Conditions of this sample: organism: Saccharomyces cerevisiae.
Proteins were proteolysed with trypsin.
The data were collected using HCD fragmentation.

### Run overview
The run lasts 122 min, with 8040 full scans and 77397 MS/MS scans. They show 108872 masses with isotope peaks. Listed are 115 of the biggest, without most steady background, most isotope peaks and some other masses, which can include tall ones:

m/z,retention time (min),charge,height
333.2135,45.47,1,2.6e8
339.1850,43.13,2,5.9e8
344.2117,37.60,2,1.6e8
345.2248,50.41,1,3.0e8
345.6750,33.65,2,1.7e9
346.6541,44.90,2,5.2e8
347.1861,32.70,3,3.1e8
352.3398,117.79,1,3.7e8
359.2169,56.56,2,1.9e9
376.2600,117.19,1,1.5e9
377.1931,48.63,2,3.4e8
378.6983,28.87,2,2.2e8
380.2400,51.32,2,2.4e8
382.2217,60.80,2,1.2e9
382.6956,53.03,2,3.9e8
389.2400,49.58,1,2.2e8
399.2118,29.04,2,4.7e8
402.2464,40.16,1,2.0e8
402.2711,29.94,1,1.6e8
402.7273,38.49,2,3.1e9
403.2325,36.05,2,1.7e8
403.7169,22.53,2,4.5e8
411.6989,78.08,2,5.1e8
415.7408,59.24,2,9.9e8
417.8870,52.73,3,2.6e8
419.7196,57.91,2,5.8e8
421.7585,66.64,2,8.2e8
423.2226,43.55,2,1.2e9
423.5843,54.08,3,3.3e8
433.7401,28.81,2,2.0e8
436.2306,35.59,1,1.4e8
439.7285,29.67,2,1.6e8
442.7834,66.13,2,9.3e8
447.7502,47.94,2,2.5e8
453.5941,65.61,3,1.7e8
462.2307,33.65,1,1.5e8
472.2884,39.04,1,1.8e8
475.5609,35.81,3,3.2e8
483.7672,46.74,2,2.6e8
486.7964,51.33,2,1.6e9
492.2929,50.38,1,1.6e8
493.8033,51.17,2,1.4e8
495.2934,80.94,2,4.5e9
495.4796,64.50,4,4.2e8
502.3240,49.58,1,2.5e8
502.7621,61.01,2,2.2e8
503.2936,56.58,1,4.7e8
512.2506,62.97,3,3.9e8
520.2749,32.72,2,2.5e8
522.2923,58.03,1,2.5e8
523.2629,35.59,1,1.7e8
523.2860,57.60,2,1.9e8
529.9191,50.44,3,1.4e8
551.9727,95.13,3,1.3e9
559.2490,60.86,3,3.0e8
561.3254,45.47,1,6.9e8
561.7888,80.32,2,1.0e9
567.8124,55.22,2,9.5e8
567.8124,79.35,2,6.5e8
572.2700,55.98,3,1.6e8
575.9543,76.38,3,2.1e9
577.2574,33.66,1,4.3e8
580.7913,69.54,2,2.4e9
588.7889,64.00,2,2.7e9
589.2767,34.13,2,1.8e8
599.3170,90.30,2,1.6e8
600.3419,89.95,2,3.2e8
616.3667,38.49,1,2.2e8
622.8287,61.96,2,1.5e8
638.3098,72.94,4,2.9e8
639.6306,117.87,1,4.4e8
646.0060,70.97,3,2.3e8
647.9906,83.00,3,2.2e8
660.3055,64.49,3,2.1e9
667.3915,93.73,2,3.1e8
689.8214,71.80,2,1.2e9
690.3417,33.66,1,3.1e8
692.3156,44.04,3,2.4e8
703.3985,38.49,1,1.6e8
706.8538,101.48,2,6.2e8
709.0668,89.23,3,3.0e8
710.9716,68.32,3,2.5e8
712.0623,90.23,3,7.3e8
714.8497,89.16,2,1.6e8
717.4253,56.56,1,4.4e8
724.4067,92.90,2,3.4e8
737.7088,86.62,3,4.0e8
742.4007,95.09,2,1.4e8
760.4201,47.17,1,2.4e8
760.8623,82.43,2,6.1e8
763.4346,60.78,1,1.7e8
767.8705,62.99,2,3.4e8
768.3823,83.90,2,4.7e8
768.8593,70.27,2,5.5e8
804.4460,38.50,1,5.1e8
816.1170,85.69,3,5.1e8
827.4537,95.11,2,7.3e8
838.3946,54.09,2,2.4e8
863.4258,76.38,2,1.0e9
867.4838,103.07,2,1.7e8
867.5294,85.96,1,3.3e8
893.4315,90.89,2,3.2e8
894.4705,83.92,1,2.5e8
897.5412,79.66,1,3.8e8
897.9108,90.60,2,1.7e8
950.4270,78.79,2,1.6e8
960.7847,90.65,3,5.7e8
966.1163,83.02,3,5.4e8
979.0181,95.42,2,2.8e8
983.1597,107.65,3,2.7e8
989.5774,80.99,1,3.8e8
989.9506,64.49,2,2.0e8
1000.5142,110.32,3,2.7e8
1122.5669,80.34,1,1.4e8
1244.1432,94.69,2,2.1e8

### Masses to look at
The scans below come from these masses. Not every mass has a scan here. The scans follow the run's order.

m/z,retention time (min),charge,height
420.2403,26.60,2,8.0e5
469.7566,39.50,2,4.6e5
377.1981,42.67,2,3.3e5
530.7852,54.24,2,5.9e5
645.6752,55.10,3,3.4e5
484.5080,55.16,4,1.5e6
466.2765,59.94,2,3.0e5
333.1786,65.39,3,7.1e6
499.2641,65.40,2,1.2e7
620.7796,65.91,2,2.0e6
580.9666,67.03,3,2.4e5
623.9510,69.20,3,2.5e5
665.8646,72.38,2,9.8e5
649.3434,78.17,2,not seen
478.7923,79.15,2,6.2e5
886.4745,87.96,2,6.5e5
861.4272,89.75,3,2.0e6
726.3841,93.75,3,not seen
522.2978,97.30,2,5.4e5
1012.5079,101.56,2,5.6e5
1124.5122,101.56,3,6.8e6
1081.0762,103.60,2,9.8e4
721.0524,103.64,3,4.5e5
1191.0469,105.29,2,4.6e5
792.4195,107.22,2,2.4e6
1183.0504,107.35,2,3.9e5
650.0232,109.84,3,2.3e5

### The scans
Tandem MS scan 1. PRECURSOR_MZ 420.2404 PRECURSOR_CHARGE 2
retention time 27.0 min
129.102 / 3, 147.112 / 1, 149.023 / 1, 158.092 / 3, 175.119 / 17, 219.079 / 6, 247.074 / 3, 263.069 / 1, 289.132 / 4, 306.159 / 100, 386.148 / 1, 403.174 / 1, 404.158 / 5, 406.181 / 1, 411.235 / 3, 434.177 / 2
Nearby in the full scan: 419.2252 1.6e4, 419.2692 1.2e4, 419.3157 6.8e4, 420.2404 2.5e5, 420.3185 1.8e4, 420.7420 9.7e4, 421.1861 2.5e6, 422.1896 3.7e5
Shortlist:
* ENAHLKK, probability 60%
Matched peaks: y1 (147.112), y1-H2O (129.102), b4-H2O (434.177), parent-H2O++ (411.235)

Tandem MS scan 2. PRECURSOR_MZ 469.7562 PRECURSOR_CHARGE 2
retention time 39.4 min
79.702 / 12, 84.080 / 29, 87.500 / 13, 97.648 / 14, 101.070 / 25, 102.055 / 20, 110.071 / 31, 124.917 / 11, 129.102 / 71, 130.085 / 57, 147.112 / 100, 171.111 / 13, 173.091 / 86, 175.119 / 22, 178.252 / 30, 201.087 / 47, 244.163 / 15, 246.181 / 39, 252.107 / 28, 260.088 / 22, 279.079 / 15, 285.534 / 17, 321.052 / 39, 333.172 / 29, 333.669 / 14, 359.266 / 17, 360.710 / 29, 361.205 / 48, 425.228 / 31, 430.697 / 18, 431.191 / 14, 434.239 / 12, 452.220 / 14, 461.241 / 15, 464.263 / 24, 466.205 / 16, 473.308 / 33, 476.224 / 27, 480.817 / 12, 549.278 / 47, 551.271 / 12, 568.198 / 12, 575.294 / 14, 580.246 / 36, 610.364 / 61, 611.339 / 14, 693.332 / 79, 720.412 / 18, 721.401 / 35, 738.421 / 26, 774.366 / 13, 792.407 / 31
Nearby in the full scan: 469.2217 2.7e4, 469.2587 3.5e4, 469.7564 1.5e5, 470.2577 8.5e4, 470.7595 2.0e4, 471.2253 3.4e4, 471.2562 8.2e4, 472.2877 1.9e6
Shortlist:
* AEQHNLVK, probability 99%
Matched peaks: y1 (147.112), y2 (246.181), y3 (359.266), y4 (473.308), y5 (610.364), y6 (738.421), y7++ (434.239), b2 (201.087), b4 (466.205), b5 (580.246), b6 (693.332), b7 (792.407), y1-H2O (129.102), y1-NH3 (130.085), y6-NH3 (721.401), y6-NH3++ (361.205), y7-H2O++ (425.228), a2 (173.091), parent-NH3++ (461.241), internal HN (252.107), internal HNLV (464.263), immonium K-NH3 (84.080), immonium Q (101.070), immonium E (102.055), immonium H (110.071)

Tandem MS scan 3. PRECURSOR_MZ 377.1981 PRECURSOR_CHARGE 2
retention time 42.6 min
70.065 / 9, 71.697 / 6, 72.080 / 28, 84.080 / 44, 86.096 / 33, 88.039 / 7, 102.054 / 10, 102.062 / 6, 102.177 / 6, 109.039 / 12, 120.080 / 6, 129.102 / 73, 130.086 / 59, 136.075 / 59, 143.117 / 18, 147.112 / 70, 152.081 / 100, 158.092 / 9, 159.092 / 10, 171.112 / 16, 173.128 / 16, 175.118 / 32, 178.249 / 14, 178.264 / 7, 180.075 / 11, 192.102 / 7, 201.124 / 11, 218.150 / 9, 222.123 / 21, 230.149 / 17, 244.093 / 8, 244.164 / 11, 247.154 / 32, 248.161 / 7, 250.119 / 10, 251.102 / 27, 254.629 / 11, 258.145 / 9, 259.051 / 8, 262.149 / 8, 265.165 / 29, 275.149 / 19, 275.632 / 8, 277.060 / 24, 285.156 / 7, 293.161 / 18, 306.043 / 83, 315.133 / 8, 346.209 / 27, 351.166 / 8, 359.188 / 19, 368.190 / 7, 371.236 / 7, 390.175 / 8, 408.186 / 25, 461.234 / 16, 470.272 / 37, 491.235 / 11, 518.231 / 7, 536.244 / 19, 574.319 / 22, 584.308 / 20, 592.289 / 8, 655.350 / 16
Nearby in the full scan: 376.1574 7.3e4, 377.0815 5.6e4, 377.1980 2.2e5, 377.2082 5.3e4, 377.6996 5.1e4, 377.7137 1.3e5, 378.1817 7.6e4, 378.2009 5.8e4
Shortlist:
* (ac)-HIDAGAK, probability 90%
Matched peaks: y1 (147.112), y2 (218.150), y4 (346.209), y5 (461.234), y6 (574.319), b1 (180.075), b2 (293.161), b3 (408.186), b5 (536.244), y1-H2O (129.102), y1-NH3 (130.086), y2-NH3 (201.124), y3-NH3 (258.145), b2-H2O (275.149), b3-H2O (390.175), b5-H2O (518.231), a1 (152.081), a2 (265.165), parent-H2O++ (368.190), internal DAG (244.093), immonium K-NH3 (84.080), immonium L/I (86.096), immonium D (88.039)

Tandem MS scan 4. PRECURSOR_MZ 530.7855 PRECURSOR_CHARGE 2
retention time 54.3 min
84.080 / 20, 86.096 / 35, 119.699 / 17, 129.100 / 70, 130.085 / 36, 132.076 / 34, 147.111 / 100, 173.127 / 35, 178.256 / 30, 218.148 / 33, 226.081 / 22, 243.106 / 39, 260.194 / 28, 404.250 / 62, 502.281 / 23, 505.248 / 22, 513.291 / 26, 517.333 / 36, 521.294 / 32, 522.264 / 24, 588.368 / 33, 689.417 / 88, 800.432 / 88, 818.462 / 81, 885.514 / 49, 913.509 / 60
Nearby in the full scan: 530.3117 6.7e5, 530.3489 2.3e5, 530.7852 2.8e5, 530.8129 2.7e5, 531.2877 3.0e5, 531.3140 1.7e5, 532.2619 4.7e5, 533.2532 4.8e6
Shortlist:
* NQETAISVAK, probability 99%
Matched peaks: y1 (147.111), y2 (218.148), y4 (404.250), y5 (517.333), y6 (588.368), y7 (689.417), y8 (818.462), b2 (243.106), y1-H2O (129.100), y1-NH3 (130.085), b2-NH3 (226.081), parent-NH3++ (522.264), immonium K-NH3 (84.080), immonium L/I (86.096)

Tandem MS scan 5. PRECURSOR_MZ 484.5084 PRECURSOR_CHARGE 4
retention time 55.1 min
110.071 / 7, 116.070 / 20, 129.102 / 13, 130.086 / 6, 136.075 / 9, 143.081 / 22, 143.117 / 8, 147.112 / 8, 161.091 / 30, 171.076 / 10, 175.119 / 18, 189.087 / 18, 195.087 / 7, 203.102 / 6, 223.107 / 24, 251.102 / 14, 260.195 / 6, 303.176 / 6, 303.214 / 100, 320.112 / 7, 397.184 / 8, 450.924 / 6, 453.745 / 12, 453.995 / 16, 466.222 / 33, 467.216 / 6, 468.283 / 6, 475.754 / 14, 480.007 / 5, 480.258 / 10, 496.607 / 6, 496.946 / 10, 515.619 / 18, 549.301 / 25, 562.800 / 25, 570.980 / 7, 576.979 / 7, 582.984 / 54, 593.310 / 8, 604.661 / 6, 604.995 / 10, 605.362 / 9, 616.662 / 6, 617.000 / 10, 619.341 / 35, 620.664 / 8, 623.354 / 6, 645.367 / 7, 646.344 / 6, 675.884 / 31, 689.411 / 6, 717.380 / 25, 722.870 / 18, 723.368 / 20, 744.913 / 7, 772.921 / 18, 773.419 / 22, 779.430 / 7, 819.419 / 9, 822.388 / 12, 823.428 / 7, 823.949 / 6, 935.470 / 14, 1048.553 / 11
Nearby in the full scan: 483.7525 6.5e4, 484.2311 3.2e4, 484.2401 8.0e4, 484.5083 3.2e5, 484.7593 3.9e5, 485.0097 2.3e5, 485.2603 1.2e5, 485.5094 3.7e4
Shortlist:
* STTTGHLIYK[+14.0157]C[+71.0371]GGIDKR, probability 40%
Matched peaks: y1 (175.119), y2 (303.214), y6 (645.367), y7 (819.419), y9++ (562.800), y10++ (619.341), y11++ (675.884), y11+++ (450.924), y12+++ (496.607), y13++ (772.921), y13+++ (515.619), y14+++ (549.301), y15+++ (582.984), y16+++ (616.662), b2 (189.087), b2-H2O (171.076), a2 (161.091), parent-H2O++++ (480.007), parent-NH3++++ (480.258), internal GH (195.087), internal TT (203.102), internal TTGH (397.184), internal IYK[+14.0157]C[+71.0371] (593.310), immonium H (110.071), immonium Y (136.075), y16+++ 13C (617.000), y13++ 13C (773.419)

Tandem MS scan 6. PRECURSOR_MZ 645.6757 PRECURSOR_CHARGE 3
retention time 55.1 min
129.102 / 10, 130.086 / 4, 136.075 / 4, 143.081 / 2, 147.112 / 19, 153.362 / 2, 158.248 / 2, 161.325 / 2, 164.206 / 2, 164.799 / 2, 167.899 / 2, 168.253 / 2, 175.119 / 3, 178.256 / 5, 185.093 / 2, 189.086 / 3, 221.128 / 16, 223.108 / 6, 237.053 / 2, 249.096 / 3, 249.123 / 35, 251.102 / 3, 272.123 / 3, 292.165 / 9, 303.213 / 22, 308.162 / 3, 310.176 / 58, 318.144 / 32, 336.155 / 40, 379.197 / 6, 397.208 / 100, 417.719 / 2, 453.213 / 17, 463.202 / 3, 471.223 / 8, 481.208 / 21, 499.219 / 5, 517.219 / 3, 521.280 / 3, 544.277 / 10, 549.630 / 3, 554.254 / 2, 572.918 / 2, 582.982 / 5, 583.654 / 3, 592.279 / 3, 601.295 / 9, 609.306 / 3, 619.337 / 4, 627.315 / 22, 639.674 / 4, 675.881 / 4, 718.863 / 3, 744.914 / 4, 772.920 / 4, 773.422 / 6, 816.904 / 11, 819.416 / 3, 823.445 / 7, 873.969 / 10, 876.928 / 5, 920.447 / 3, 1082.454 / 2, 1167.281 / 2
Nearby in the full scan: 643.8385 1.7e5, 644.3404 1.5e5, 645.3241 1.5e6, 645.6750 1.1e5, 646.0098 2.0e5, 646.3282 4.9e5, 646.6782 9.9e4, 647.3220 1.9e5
Shortlist:
* STTTGHLIYK[+14.0157]C[+71.0371]GGIDKR, probability 35%
Matched peaks: y1 (175.119), y2 (303.213), y7 (819.416), y10++ (619.337), y11++ (675.881), y13++ (772.920), y14++ (823.445), y15++ (873.969), y15+++ (582.982), b2 (189.086), b15++ (816.904), b3-H2O (272.123), parent-H2O+++ (639.674), immonium Y (136.075), y13++ 13C (773.422)

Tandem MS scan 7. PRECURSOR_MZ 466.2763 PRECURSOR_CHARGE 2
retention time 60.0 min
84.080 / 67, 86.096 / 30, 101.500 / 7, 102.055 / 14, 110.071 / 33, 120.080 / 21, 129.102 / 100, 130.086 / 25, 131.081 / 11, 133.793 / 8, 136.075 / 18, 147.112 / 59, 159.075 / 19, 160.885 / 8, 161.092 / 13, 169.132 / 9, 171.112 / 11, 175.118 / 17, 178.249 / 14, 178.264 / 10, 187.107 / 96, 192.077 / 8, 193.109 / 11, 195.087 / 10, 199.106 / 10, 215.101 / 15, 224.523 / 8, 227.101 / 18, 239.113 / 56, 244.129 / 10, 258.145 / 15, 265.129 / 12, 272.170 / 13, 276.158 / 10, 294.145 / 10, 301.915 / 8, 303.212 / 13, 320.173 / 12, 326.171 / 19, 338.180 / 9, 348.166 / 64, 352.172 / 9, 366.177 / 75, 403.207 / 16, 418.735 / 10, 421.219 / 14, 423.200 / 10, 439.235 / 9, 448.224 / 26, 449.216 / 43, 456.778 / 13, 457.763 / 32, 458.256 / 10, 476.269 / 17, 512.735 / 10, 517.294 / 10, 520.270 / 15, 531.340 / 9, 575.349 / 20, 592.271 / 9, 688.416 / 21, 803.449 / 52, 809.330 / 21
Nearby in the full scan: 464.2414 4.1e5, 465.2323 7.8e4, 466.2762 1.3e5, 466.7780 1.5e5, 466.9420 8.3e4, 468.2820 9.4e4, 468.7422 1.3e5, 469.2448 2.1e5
Shortlist:
* KDLVSLEK, probability 99%
Matched peaks: y1 (147.112), y2 (276.158), y4 (476.269), y5 (575.349), y6 (688.416), y7 (803.449), b2 (244.129), y1-H2O (129.102), y1-NH3 (130.086), y2-H2O (258.145), y4-H2O (458.256), b2-NH3 (227.101), parent-NH3++ (457.763), immonium K-NH3 (84.080), immonium L/I (86.096), immonium E (102.055)

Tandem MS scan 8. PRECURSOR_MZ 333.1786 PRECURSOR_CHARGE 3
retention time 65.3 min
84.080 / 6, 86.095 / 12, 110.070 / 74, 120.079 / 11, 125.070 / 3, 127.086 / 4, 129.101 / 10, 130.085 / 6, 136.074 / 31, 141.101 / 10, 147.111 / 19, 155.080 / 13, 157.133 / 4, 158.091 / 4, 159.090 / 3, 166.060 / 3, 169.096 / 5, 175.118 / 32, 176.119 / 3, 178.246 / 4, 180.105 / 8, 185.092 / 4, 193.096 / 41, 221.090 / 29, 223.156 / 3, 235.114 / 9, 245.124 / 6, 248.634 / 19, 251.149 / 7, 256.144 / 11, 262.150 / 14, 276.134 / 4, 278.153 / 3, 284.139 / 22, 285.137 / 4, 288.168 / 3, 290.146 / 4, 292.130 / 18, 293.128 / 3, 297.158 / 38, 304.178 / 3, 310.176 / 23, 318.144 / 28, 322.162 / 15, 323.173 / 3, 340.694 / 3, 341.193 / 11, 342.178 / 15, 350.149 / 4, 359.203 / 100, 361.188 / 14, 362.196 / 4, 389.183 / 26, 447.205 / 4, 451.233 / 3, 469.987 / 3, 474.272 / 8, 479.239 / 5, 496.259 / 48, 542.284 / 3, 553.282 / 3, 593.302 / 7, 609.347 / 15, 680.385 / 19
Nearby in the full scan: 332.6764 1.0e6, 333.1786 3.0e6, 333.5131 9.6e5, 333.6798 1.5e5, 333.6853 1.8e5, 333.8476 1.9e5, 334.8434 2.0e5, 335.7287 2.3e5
Shortlist:
* PGYALHPSR, probability 99%
Matched peaks: y1 (175.118), y2 (262.150), y3 (359.203), y3++ (180.105), y4 (496.259), y4++ (248.634), y5 (609.347), y6 (680.385), y6++ (340.694), b2 (155.080), b3 (318.144), b4 (389.183), y1-NH3 (158.091), y2-NH3 (245.124), y3-H2O (341.193), y3-NH3 (342.178), y4-NH3 (479.239), a2 (127.086), a3 (290.146), a4 (361.188), internal PS (185.092), internal GY-CO (193.096), internal GY (221.090), internal LH-CO (223.156), internal LH (251.149), internal GYA (292.130), immonium L/I (86.095), immonium H (110.070), immonium Y (136.074), y1 13C (176.119)

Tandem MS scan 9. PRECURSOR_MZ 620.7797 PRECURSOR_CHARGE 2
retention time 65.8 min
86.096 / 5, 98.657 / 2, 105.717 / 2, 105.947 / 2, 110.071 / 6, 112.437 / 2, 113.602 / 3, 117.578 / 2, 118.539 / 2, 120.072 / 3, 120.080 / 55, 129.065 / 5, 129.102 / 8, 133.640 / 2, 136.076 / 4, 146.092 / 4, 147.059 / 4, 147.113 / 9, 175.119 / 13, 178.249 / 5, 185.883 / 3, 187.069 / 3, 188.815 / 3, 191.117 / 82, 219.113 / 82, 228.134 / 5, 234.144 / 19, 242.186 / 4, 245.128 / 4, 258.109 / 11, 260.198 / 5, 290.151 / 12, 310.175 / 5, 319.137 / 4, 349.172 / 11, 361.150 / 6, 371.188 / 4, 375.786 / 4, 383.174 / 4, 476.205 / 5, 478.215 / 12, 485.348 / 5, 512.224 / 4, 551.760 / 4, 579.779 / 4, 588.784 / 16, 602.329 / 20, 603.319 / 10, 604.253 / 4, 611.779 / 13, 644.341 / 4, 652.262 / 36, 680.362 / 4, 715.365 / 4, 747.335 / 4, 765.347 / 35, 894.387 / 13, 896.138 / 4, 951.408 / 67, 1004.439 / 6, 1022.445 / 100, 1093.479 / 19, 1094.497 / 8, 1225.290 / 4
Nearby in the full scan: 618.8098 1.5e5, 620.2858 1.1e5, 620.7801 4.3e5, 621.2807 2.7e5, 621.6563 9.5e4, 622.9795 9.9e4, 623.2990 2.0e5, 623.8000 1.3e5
Shortlist:
* FAAGELC[+71.0371]EDSK, probability 90%
Matched peaks: y1 (147.113), y2 (234.144), y3 (349.172), y4 (478.215), y5 (652.262), y6 (765.347), y6++ (383.174), y7 (894.387), y8 (951.408), y9 (1022.445), y10 (1093.479), b2 (219.113), b3 (290.151), y1-H2O (129.102), y6-H2O (747.335), y9-H2O (1004.439), a2 (191.117), parent-H2O++ (611.779), internal AG (129.065), internal GE (187.069), internal AGE (258.109), immonium L/I (86.096), immonium F (120.080)

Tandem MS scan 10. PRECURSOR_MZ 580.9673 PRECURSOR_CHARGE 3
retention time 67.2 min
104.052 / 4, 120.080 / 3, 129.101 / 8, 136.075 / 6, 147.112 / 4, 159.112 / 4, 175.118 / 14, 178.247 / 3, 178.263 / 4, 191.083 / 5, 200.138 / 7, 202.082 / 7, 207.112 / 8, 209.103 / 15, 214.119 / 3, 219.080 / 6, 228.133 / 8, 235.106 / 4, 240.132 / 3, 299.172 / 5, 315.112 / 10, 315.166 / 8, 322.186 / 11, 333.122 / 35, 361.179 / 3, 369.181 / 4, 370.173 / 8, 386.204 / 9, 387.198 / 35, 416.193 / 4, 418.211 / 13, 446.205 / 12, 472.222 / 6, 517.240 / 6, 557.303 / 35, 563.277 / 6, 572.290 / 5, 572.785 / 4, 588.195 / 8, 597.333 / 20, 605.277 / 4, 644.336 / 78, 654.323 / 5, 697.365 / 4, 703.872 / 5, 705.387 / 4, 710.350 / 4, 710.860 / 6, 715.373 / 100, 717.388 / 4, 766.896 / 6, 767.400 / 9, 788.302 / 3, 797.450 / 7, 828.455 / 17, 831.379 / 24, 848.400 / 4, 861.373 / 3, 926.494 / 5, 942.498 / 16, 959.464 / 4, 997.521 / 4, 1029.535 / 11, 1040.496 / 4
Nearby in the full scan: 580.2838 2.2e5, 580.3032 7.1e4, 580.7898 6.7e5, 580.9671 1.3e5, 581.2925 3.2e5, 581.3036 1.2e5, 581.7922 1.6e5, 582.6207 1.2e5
Shortlist:
* AHLLAFEKPEC[+71.0371]AGQR, probability 90%
Matched peaks: y1 (175.118), y5 (605.277), y7 (831.379), y7++ (416.193), y8 (959.464), y12++ (710.350), y13++ (766.896), b2 (209.103), b3 (322.186), b13-H2O++ (710.860), immonium F (120.080), y13++ 13C (767.400)

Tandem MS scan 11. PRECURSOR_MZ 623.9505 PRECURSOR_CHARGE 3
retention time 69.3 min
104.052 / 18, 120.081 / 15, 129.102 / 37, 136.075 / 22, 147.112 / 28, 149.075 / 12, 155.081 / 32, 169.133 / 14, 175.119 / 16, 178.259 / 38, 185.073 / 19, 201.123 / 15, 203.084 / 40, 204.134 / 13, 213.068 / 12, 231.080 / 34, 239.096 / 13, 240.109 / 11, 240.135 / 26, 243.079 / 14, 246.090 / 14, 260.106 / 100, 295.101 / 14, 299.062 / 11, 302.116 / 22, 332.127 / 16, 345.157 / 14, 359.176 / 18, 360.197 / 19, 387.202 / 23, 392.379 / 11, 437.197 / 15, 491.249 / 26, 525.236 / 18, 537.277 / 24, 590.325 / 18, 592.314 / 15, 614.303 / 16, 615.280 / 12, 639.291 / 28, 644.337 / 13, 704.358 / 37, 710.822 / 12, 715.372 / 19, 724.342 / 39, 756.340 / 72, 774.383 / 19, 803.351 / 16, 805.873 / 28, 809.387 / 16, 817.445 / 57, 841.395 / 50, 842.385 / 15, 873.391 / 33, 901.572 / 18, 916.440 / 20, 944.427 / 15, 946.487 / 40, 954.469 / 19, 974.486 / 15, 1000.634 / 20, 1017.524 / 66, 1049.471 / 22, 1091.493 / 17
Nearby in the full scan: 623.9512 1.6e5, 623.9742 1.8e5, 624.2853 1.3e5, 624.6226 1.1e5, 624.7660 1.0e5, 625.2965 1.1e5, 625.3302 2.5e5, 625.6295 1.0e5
Shortlist:
* MQVPGEHFAPM(ox)GPN(deam)GQR, probability 85%
Matched peaks: y1 (175.119), y3 (360.197), y8 (873.391), y8++ (437.197), y9 (944.427), y10 (1091.493), y14++ (756.340), y15++ (805.873), b2 (260.106), b3 (359.176), y8-CH4SO (809.387), y14-CH4SO++ (724.342), b2-NH3 (243.079), internal PM(ox)G (302.116), internal PGEHFA (639.291), immonium M (104.052), immonium F (120.081)

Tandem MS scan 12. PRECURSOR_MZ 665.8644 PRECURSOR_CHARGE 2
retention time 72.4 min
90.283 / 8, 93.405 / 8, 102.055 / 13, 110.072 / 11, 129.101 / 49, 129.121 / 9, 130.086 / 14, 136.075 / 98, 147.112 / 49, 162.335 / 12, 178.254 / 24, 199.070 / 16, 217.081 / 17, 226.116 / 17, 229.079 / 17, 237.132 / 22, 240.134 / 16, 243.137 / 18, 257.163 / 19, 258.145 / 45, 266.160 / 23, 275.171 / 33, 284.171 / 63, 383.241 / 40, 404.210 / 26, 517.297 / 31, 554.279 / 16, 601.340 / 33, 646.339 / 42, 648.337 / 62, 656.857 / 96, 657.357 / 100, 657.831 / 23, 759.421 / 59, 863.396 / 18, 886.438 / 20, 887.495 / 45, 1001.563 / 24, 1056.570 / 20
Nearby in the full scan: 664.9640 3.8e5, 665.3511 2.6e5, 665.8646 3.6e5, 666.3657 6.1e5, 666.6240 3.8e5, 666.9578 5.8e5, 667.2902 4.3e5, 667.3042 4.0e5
Shortlist:
* ESLNKLELEQK, probability 99%
Matched peaks: y1 (147.112), y2 (275.171), y3 (404.210), y4 (517.297), y5 (646.339), y6 (759.421), y8 (1001.563), y10++ (601.340), b2 (217.081), y1-H2O (129.101), y1-NH3 (130.086), y2-NH3 (258.145), b2-H2O (199.070), a1 (102.055), parent-H2O++ (656.857), parent-NH3++ (657.357)

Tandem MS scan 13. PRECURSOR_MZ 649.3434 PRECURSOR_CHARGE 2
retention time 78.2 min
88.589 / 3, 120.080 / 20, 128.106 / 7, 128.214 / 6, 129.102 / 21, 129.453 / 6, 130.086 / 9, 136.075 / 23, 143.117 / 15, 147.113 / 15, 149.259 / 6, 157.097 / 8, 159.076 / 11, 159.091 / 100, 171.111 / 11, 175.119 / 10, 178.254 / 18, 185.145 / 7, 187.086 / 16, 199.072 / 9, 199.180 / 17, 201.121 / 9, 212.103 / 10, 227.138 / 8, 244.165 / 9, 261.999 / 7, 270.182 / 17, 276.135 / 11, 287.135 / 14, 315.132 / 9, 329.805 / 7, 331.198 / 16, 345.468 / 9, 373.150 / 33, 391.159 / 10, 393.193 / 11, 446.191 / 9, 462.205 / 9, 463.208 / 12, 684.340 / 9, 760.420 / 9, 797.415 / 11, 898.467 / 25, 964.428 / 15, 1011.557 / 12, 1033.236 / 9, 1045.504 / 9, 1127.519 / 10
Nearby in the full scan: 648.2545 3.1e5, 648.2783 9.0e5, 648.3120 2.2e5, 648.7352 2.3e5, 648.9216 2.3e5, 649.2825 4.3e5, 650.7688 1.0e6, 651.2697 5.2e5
Shortlist:
* SAQITLYYNPK, probability 99%
Matched peaks: y1 (147.113), y2 (244.165), y5 (684.340), y6 (797.415), y7 (898.467), y8 (1011.557), b2 (159.076), b3 (287.135), y1-H2O (129.102), y1-NH3 (130.086), y2-NH3 (227.138), immonium Y (136.075)

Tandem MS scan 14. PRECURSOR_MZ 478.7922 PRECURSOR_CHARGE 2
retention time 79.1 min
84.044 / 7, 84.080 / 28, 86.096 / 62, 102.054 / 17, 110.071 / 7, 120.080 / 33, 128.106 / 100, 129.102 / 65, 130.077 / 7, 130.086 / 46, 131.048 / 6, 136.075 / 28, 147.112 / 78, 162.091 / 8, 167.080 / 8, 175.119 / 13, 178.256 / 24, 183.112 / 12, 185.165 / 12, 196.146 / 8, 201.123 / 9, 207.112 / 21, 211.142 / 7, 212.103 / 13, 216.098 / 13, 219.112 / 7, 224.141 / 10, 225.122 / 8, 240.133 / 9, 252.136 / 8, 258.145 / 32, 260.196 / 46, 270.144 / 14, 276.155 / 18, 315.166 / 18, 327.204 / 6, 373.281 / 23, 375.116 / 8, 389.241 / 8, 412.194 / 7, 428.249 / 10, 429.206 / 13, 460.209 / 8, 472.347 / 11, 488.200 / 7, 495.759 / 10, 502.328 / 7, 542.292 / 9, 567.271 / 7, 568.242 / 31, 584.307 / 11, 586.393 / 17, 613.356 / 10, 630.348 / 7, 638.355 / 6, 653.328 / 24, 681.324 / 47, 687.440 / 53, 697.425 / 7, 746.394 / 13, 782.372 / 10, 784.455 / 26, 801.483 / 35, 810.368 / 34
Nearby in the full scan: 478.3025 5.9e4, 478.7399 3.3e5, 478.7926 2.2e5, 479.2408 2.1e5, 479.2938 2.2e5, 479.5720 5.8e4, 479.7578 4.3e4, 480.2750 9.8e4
Shortlist:
* (ac)-LNTNVILK, probability 85%
Matched peaks: y1 (147.112), y2 (260.196), y3 (373.281), y4 (472.347), y5 (586.393), y6 (687.440), y7 (801.483), b2 (270.144), b5 (584.307), y1-H2O (129.102), y1-NH3 (130.086), y7-NH3 (784.455), b2-H2O (252.136), b5-NH3 (567.271), a1 (128.106), internal NT (216.098), internal TNV (315.166), internal NVI (327.204), internal TNVI (428.249), internal NTNV (429.206), immonium K-NH3 (84.080), immonium L/I (86.096)

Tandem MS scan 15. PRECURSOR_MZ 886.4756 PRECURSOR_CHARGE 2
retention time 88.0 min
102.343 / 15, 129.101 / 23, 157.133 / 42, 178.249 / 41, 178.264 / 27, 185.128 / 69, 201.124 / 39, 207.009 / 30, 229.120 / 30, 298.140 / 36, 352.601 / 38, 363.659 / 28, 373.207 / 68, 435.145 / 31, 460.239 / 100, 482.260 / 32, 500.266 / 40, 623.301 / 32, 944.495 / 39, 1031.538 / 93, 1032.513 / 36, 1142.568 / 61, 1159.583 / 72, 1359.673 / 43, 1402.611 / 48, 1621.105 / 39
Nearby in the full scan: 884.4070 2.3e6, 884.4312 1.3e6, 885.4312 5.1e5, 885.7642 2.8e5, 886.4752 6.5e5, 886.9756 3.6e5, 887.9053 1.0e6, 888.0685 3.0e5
Shortlist:
* ALLDSIQSGVQTVSPEK, probability 90%
Matched peaks: y3 (373.207), y4 (460.239), y9 (944.495), y10 (1031.538), y11 (1159.583), b2 (185.128), b5 (500.266), y1-H2O (129.101), y11-NH3 (1142.568), b5-H2O (482.260), a2 (157.133), internal SI (201.124)

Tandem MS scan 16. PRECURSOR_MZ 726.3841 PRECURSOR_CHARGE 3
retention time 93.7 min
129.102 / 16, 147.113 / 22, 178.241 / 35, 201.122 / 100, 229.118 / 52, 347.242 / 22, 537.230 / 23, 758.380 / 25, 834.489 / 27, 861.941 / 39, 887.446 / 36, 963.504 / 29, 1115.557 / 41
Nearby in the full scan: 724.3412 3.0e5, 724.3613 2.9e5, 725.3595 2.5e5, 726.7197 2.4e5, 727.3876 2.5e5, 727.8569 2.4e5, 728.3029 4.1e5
Shortlist:
* DISNTKVELDVENLM(ox)IVTK, probability 90%
Matched peaks: y1 (147.113), b2 (229.118), b8 (887.446), b10 (1115.557), y1-H2O (129.102), a2 (201.122)

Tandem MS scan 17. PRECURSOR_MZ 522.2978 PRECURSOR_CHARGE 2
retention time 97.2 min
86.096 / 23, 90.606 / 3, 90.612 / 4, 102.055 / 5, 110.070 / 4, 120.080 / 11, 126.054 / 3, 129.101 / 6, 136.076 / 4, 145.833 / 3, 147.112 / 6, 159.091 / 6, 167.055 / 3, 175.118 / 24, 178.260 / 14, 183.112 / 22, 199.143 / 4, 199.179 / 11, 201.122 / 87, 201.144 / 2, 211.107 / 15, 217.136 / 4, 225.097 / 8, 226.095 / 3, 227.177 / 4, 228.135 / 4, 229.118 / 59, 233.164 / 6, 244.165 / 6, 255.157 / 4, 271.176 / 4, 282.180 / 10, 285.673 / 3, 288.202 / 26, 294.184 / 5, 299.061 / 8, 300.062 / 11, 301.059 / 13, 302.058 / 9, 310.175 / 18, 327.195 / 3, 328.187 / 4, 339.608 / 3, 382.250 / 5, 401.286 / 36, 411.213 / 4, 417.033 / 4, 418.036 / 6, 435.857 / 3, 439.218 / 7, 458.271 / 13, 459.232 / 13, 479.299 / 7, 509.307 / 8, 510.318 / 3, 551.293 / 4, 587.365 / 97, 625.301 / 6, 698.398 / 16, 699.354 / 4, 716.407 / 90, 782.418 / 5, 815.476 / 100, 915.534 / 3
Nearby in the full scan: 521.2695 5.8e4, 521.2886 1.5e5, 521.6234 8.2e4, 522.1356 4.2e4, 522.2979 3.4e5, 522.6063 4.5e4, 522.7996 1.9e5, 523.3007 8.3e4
Shortlist:
* EVVEWILR, probability 99%
Matched peaks: y1 (175.118), y2 (288.202), y3 (401.286), y4 (587.365), y4++ (294.184), y5 (716.407), y6 (815.476), b2 (229.118), b3 (328.187), y2-NH3 (271.176), y4-NH3++ (285.673), y5-H2O (698.398), b2-H2O (211.107), b3-H2O (310.175), b4-H2O (439.218), b5-H2O (625.301), a1 (102.055), a2 (201.122), internal VV (199.143), internal IL-CO (199.179), internal IL (227.177), immonium L/I (86.096), immonium W (159.091)

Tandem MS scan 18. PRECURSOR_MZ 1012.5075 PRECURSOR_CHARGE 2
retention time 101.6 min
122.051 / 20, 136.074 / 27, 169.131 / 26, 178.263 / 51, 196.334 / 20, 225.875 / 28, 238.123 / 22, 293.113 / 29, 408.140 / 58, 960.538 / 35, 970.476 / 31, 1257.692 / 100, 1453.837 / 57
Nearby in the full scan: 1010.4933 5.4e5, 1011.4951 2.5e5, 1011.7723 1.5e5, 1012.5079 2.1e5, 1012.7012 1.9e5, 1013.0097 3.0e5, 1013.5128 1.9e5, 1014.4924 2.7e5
Shortlist:
* YEDYPVPSISEEELLIK, probability 90%
Matched peaks: y11 (1257.692), b2 (293.113), b3 (408.140), immonium Y (136.074)

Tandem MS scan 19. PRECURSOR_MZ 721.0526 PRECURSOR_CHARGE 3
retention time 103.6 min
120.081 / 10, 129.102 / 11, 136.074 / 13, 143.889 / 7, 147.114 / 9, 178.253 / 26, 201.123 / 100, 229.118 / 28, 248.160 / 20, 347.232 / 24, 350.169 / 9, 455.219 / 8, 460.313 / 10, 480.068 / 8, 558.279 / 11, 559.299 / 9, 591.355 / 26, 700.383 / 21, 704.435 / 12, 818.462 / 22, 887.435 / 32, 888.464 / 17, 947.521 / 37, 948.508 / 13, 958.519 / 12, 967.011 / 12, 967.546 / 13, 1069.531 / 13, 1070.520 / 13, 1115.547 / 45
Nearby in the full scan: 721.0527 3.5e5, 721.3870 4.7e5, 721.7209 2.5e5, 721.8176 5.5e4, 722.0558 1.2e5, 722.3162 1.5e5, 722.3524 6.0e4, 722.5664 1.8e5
Against scan 16, the neutral mass is about 15.99 Da lighter. Shared peaks include scan 16's b2, b8, b10 and y1.
Shortlist:
* DISNTKVELDVENLMIVTK, probability 99%
Matched peaks: y1 (147.114), y2 (248.160), y3 (347.232), y4 (460.313), y5 (591.355), y6 (704.435), y8 (947.521), y17++ (967.011), b2 (229.118), b8 (887.435), b10 (1115.547), b10++ (558.279), y1-H2O (129.102), y17-NH3++ (958.519), b17-H2O++ (948.508), a2 (201.123)

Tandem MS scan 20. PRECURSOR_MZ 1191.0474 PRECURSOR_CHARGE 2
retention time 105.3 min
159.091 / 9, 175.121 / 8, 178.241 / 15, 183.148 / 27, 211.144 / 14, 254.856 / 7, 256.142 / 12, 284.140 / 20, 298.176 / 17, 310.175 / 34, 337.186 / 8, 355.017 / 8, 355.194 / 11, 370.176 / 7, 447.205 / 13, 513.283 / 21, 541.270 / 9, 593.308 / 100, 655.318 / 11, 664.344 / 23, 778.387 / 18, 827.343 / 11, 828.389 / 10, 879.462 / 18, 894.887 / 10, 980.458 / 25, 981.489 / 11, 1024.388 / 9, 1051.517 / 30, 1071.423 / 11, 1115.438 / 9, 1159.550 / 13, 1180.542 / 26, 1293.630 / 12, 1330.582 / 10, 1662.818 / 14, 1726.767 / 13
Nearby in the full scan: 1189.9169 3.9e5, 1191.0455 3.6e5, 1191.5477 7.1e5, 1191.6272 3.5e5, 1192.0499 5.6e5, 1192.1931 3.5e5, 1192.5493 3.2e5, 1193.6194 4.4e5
Shortlist:
* PISGWNGDNM(ox)IEATTNAPWYK, probability 99%
Matched peaks: y2 (310.175), y4 (593.308), y5 (664.344), y6 (778.387), y9 (1051.517), y11 (1293.630), y15 (1726.767), b2 (211.144), b3 (298.176), b4 (355.194), b5 (541.270), b6 (655.318), b12 (1330.582), b4-H2O (337.186), b10-NH3 (1071.423), a2 (183.148), a5 (513.283), internal PW-CO (256.142), internal PW (284.140), internal PWY (447.205), immonium W (159.091)

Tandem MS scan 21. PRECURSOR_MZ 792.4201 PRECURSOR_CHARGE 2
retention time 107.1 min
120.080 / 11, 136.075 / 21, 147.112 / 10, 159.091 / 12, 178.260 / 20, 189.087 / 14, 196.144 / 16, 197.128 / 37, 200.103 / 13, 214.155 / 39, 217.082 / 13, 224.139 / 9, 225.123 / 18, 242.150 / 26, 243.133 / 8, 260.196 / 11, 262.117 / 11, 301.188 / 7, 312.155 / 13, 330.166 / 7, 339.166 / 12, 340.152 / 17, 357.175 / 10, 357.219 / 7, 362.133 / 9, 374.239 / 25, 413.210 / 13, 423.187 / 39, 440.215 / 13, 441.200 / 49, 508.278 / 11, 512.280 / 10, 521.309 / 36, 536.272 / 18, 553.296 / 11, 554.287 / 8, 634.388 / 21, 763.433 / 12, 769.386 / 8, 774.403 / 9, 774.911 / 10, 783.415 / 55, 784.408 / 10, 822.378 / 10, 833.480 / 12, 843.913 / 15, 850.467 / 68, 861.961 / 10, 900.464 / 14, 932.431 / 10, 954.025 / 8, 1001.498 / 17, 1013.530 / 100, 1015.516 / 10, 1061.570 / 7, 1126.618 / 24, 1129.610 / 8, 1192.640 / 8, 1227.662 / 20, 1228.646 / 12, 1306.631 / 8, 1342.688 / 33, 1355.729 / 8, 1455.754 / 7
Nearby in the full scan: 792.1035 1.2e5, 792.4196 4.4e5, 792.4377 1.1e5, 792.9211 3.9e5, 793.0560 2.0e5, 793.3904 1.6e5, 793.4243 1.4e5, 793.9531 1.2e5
Shortlist:
* QLDTLYSEIFNLK, probability 99%
Matched peaks: y1 (147.112), y2 (260.196), y3 (374.239), y4 (521.309), y5 (634.388), y6 (763.433), y7 (850.467), y8 (1013.530), y9 (1126.618), y10 (1227.662), y11 (1342.688), b2 (242.150), b3 (357.175), b2-H2O (224.139), b2-NH3 (225.123), b3-H2O (339.166), b3-NH3 (340.152), b4-H2O (440.215), b4-NH3 (441.200), b5-H2O (553.296), b5-NH3 (554.287), b8-H2O (932.431), b11-H2O (1306.631), a2 (214.155), parent-H2O++ (783.415), internal DT-CO (189.087), internal DT (217.082), internal EI (243.133), internal FN (262.117), internal LDT-H2O (312.155), internal LDT (330.166), immonium F (120.080), immonium Y (136.075)

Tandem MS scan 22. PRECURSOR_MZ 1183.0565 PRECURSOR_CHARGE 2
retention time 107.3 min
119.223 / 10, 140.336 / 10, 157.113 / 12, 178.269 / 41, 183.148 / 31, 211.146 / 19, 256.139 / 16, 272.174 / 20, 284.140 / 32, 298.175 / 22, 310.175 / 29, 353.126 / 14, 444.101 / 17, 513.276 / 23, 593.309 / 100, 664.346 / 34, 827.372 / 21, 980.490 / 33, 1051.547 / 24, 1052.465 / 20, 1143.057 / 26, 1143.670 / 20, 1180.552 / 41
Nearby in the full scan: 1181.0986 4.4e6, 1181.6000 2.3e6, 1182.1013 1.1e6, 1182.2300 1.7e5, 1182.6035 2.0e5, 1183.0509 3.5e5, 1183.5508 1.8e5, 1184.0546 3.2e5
Relative to scan 20, this peptide measures about 15.98 Da lighter. Shared peaks include that scan's b2, b3, y2, y4 and y5.
Shortlist:
* PISGWNGDNMIEATTNAPWYK, probability 90%
Matched peaks: y2 (310.175), y4 (593.309), y5 (664.346), y8 (980.490), y10 (1180.552), b2 (211.146), b3 (298.175), b8 (827.372), a2 (183.148), internal PW (284.140)

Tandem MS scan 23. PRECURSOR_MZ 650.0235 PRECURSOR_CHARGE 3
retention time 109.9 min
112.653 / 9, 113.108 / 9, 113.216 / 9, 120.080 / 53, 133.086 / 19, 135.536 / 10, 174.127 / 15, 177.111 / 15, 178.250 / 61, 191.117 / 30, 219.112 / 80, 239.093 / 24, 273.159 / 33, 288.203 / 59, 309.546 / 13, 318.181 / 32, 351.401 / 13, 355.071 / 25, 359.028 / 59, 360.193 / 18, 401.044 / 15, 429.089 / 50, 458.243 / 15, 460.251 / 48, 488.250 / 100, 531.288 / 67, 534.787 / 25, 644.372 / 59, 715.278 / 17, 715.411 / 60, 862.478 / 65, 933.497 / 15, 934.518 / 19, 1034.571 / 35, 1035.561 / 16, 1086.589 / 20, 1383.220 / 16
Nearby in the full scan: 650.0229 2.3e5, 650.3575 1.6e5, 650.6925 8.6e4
Shortlist:
* AFVASPELVTAFAIAGDLR, probability 99%
Matched peaks: y2 (288.203), y4 (460.251), y5 (531.288), y6 (644.372), y7 (715.411), y8 (862.478), y10 (1034.571), b2 (219.112), b3 (318.181), b11 (1086.589), b5-H2O (458.243), a2 (191.117), immonium F (120.080)

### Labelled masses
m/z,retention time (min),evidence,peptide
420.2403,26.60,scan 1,ENAHLKK (uncertain)
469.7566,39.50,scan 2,AEQHNLVK
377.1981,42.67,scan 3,(ac)-HIDAGAK
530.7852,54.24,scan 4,NQETAISVAK
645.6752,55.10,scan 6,STTTGHLIYK[+14.0157]C[+71.0371]GGIDKR (only a guess)
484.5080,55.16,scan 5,STTTGHLIYK[+14.0157]C[+71.0371]GGIDKR (only a guess)
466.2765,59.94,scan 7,KDLVSLEK
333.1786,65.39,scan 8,PGYALHPSR
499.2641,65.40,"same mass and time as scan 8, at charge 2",PGYALHPSR
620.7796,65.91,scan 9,FAAGELC[+71.0371]EDSK
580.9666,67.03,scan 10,AHLLAFEKPEC[+71.0371]AGQR
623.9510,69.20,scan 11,MQVPGEHFAPM(ox)GPN(deam)GQR
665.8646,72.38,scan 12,ESLNKLELEQK
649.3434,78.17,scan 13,SAQITLYYNPK
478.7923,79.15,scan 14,(ac)-LNTNVILK
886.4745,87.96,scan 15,ALLDSIQSGVQTVSPEK
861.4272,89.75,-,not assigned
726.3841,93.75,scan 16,DISNTKVELDVENLM(ox)IVTK
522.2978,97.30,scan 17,EVVEWILR
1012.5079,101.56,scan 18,YEDYPVPSISEEELLIK
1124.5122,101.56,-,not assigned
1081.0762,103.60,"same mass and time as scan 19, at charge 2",DISNTKVELDVENLMIVTK
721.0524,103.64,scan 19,DISNTKVELDVENLMIVTK
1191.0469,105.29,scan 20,PISGWNGDNM(ox)IEATTNAPWYK
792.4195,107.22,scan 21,QLDTLYSEIFNLK
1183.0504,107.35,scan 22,PISGWNGDNMIEATTNAPWYK
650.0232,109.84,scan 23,AFVASPELVTAFAIAGDLR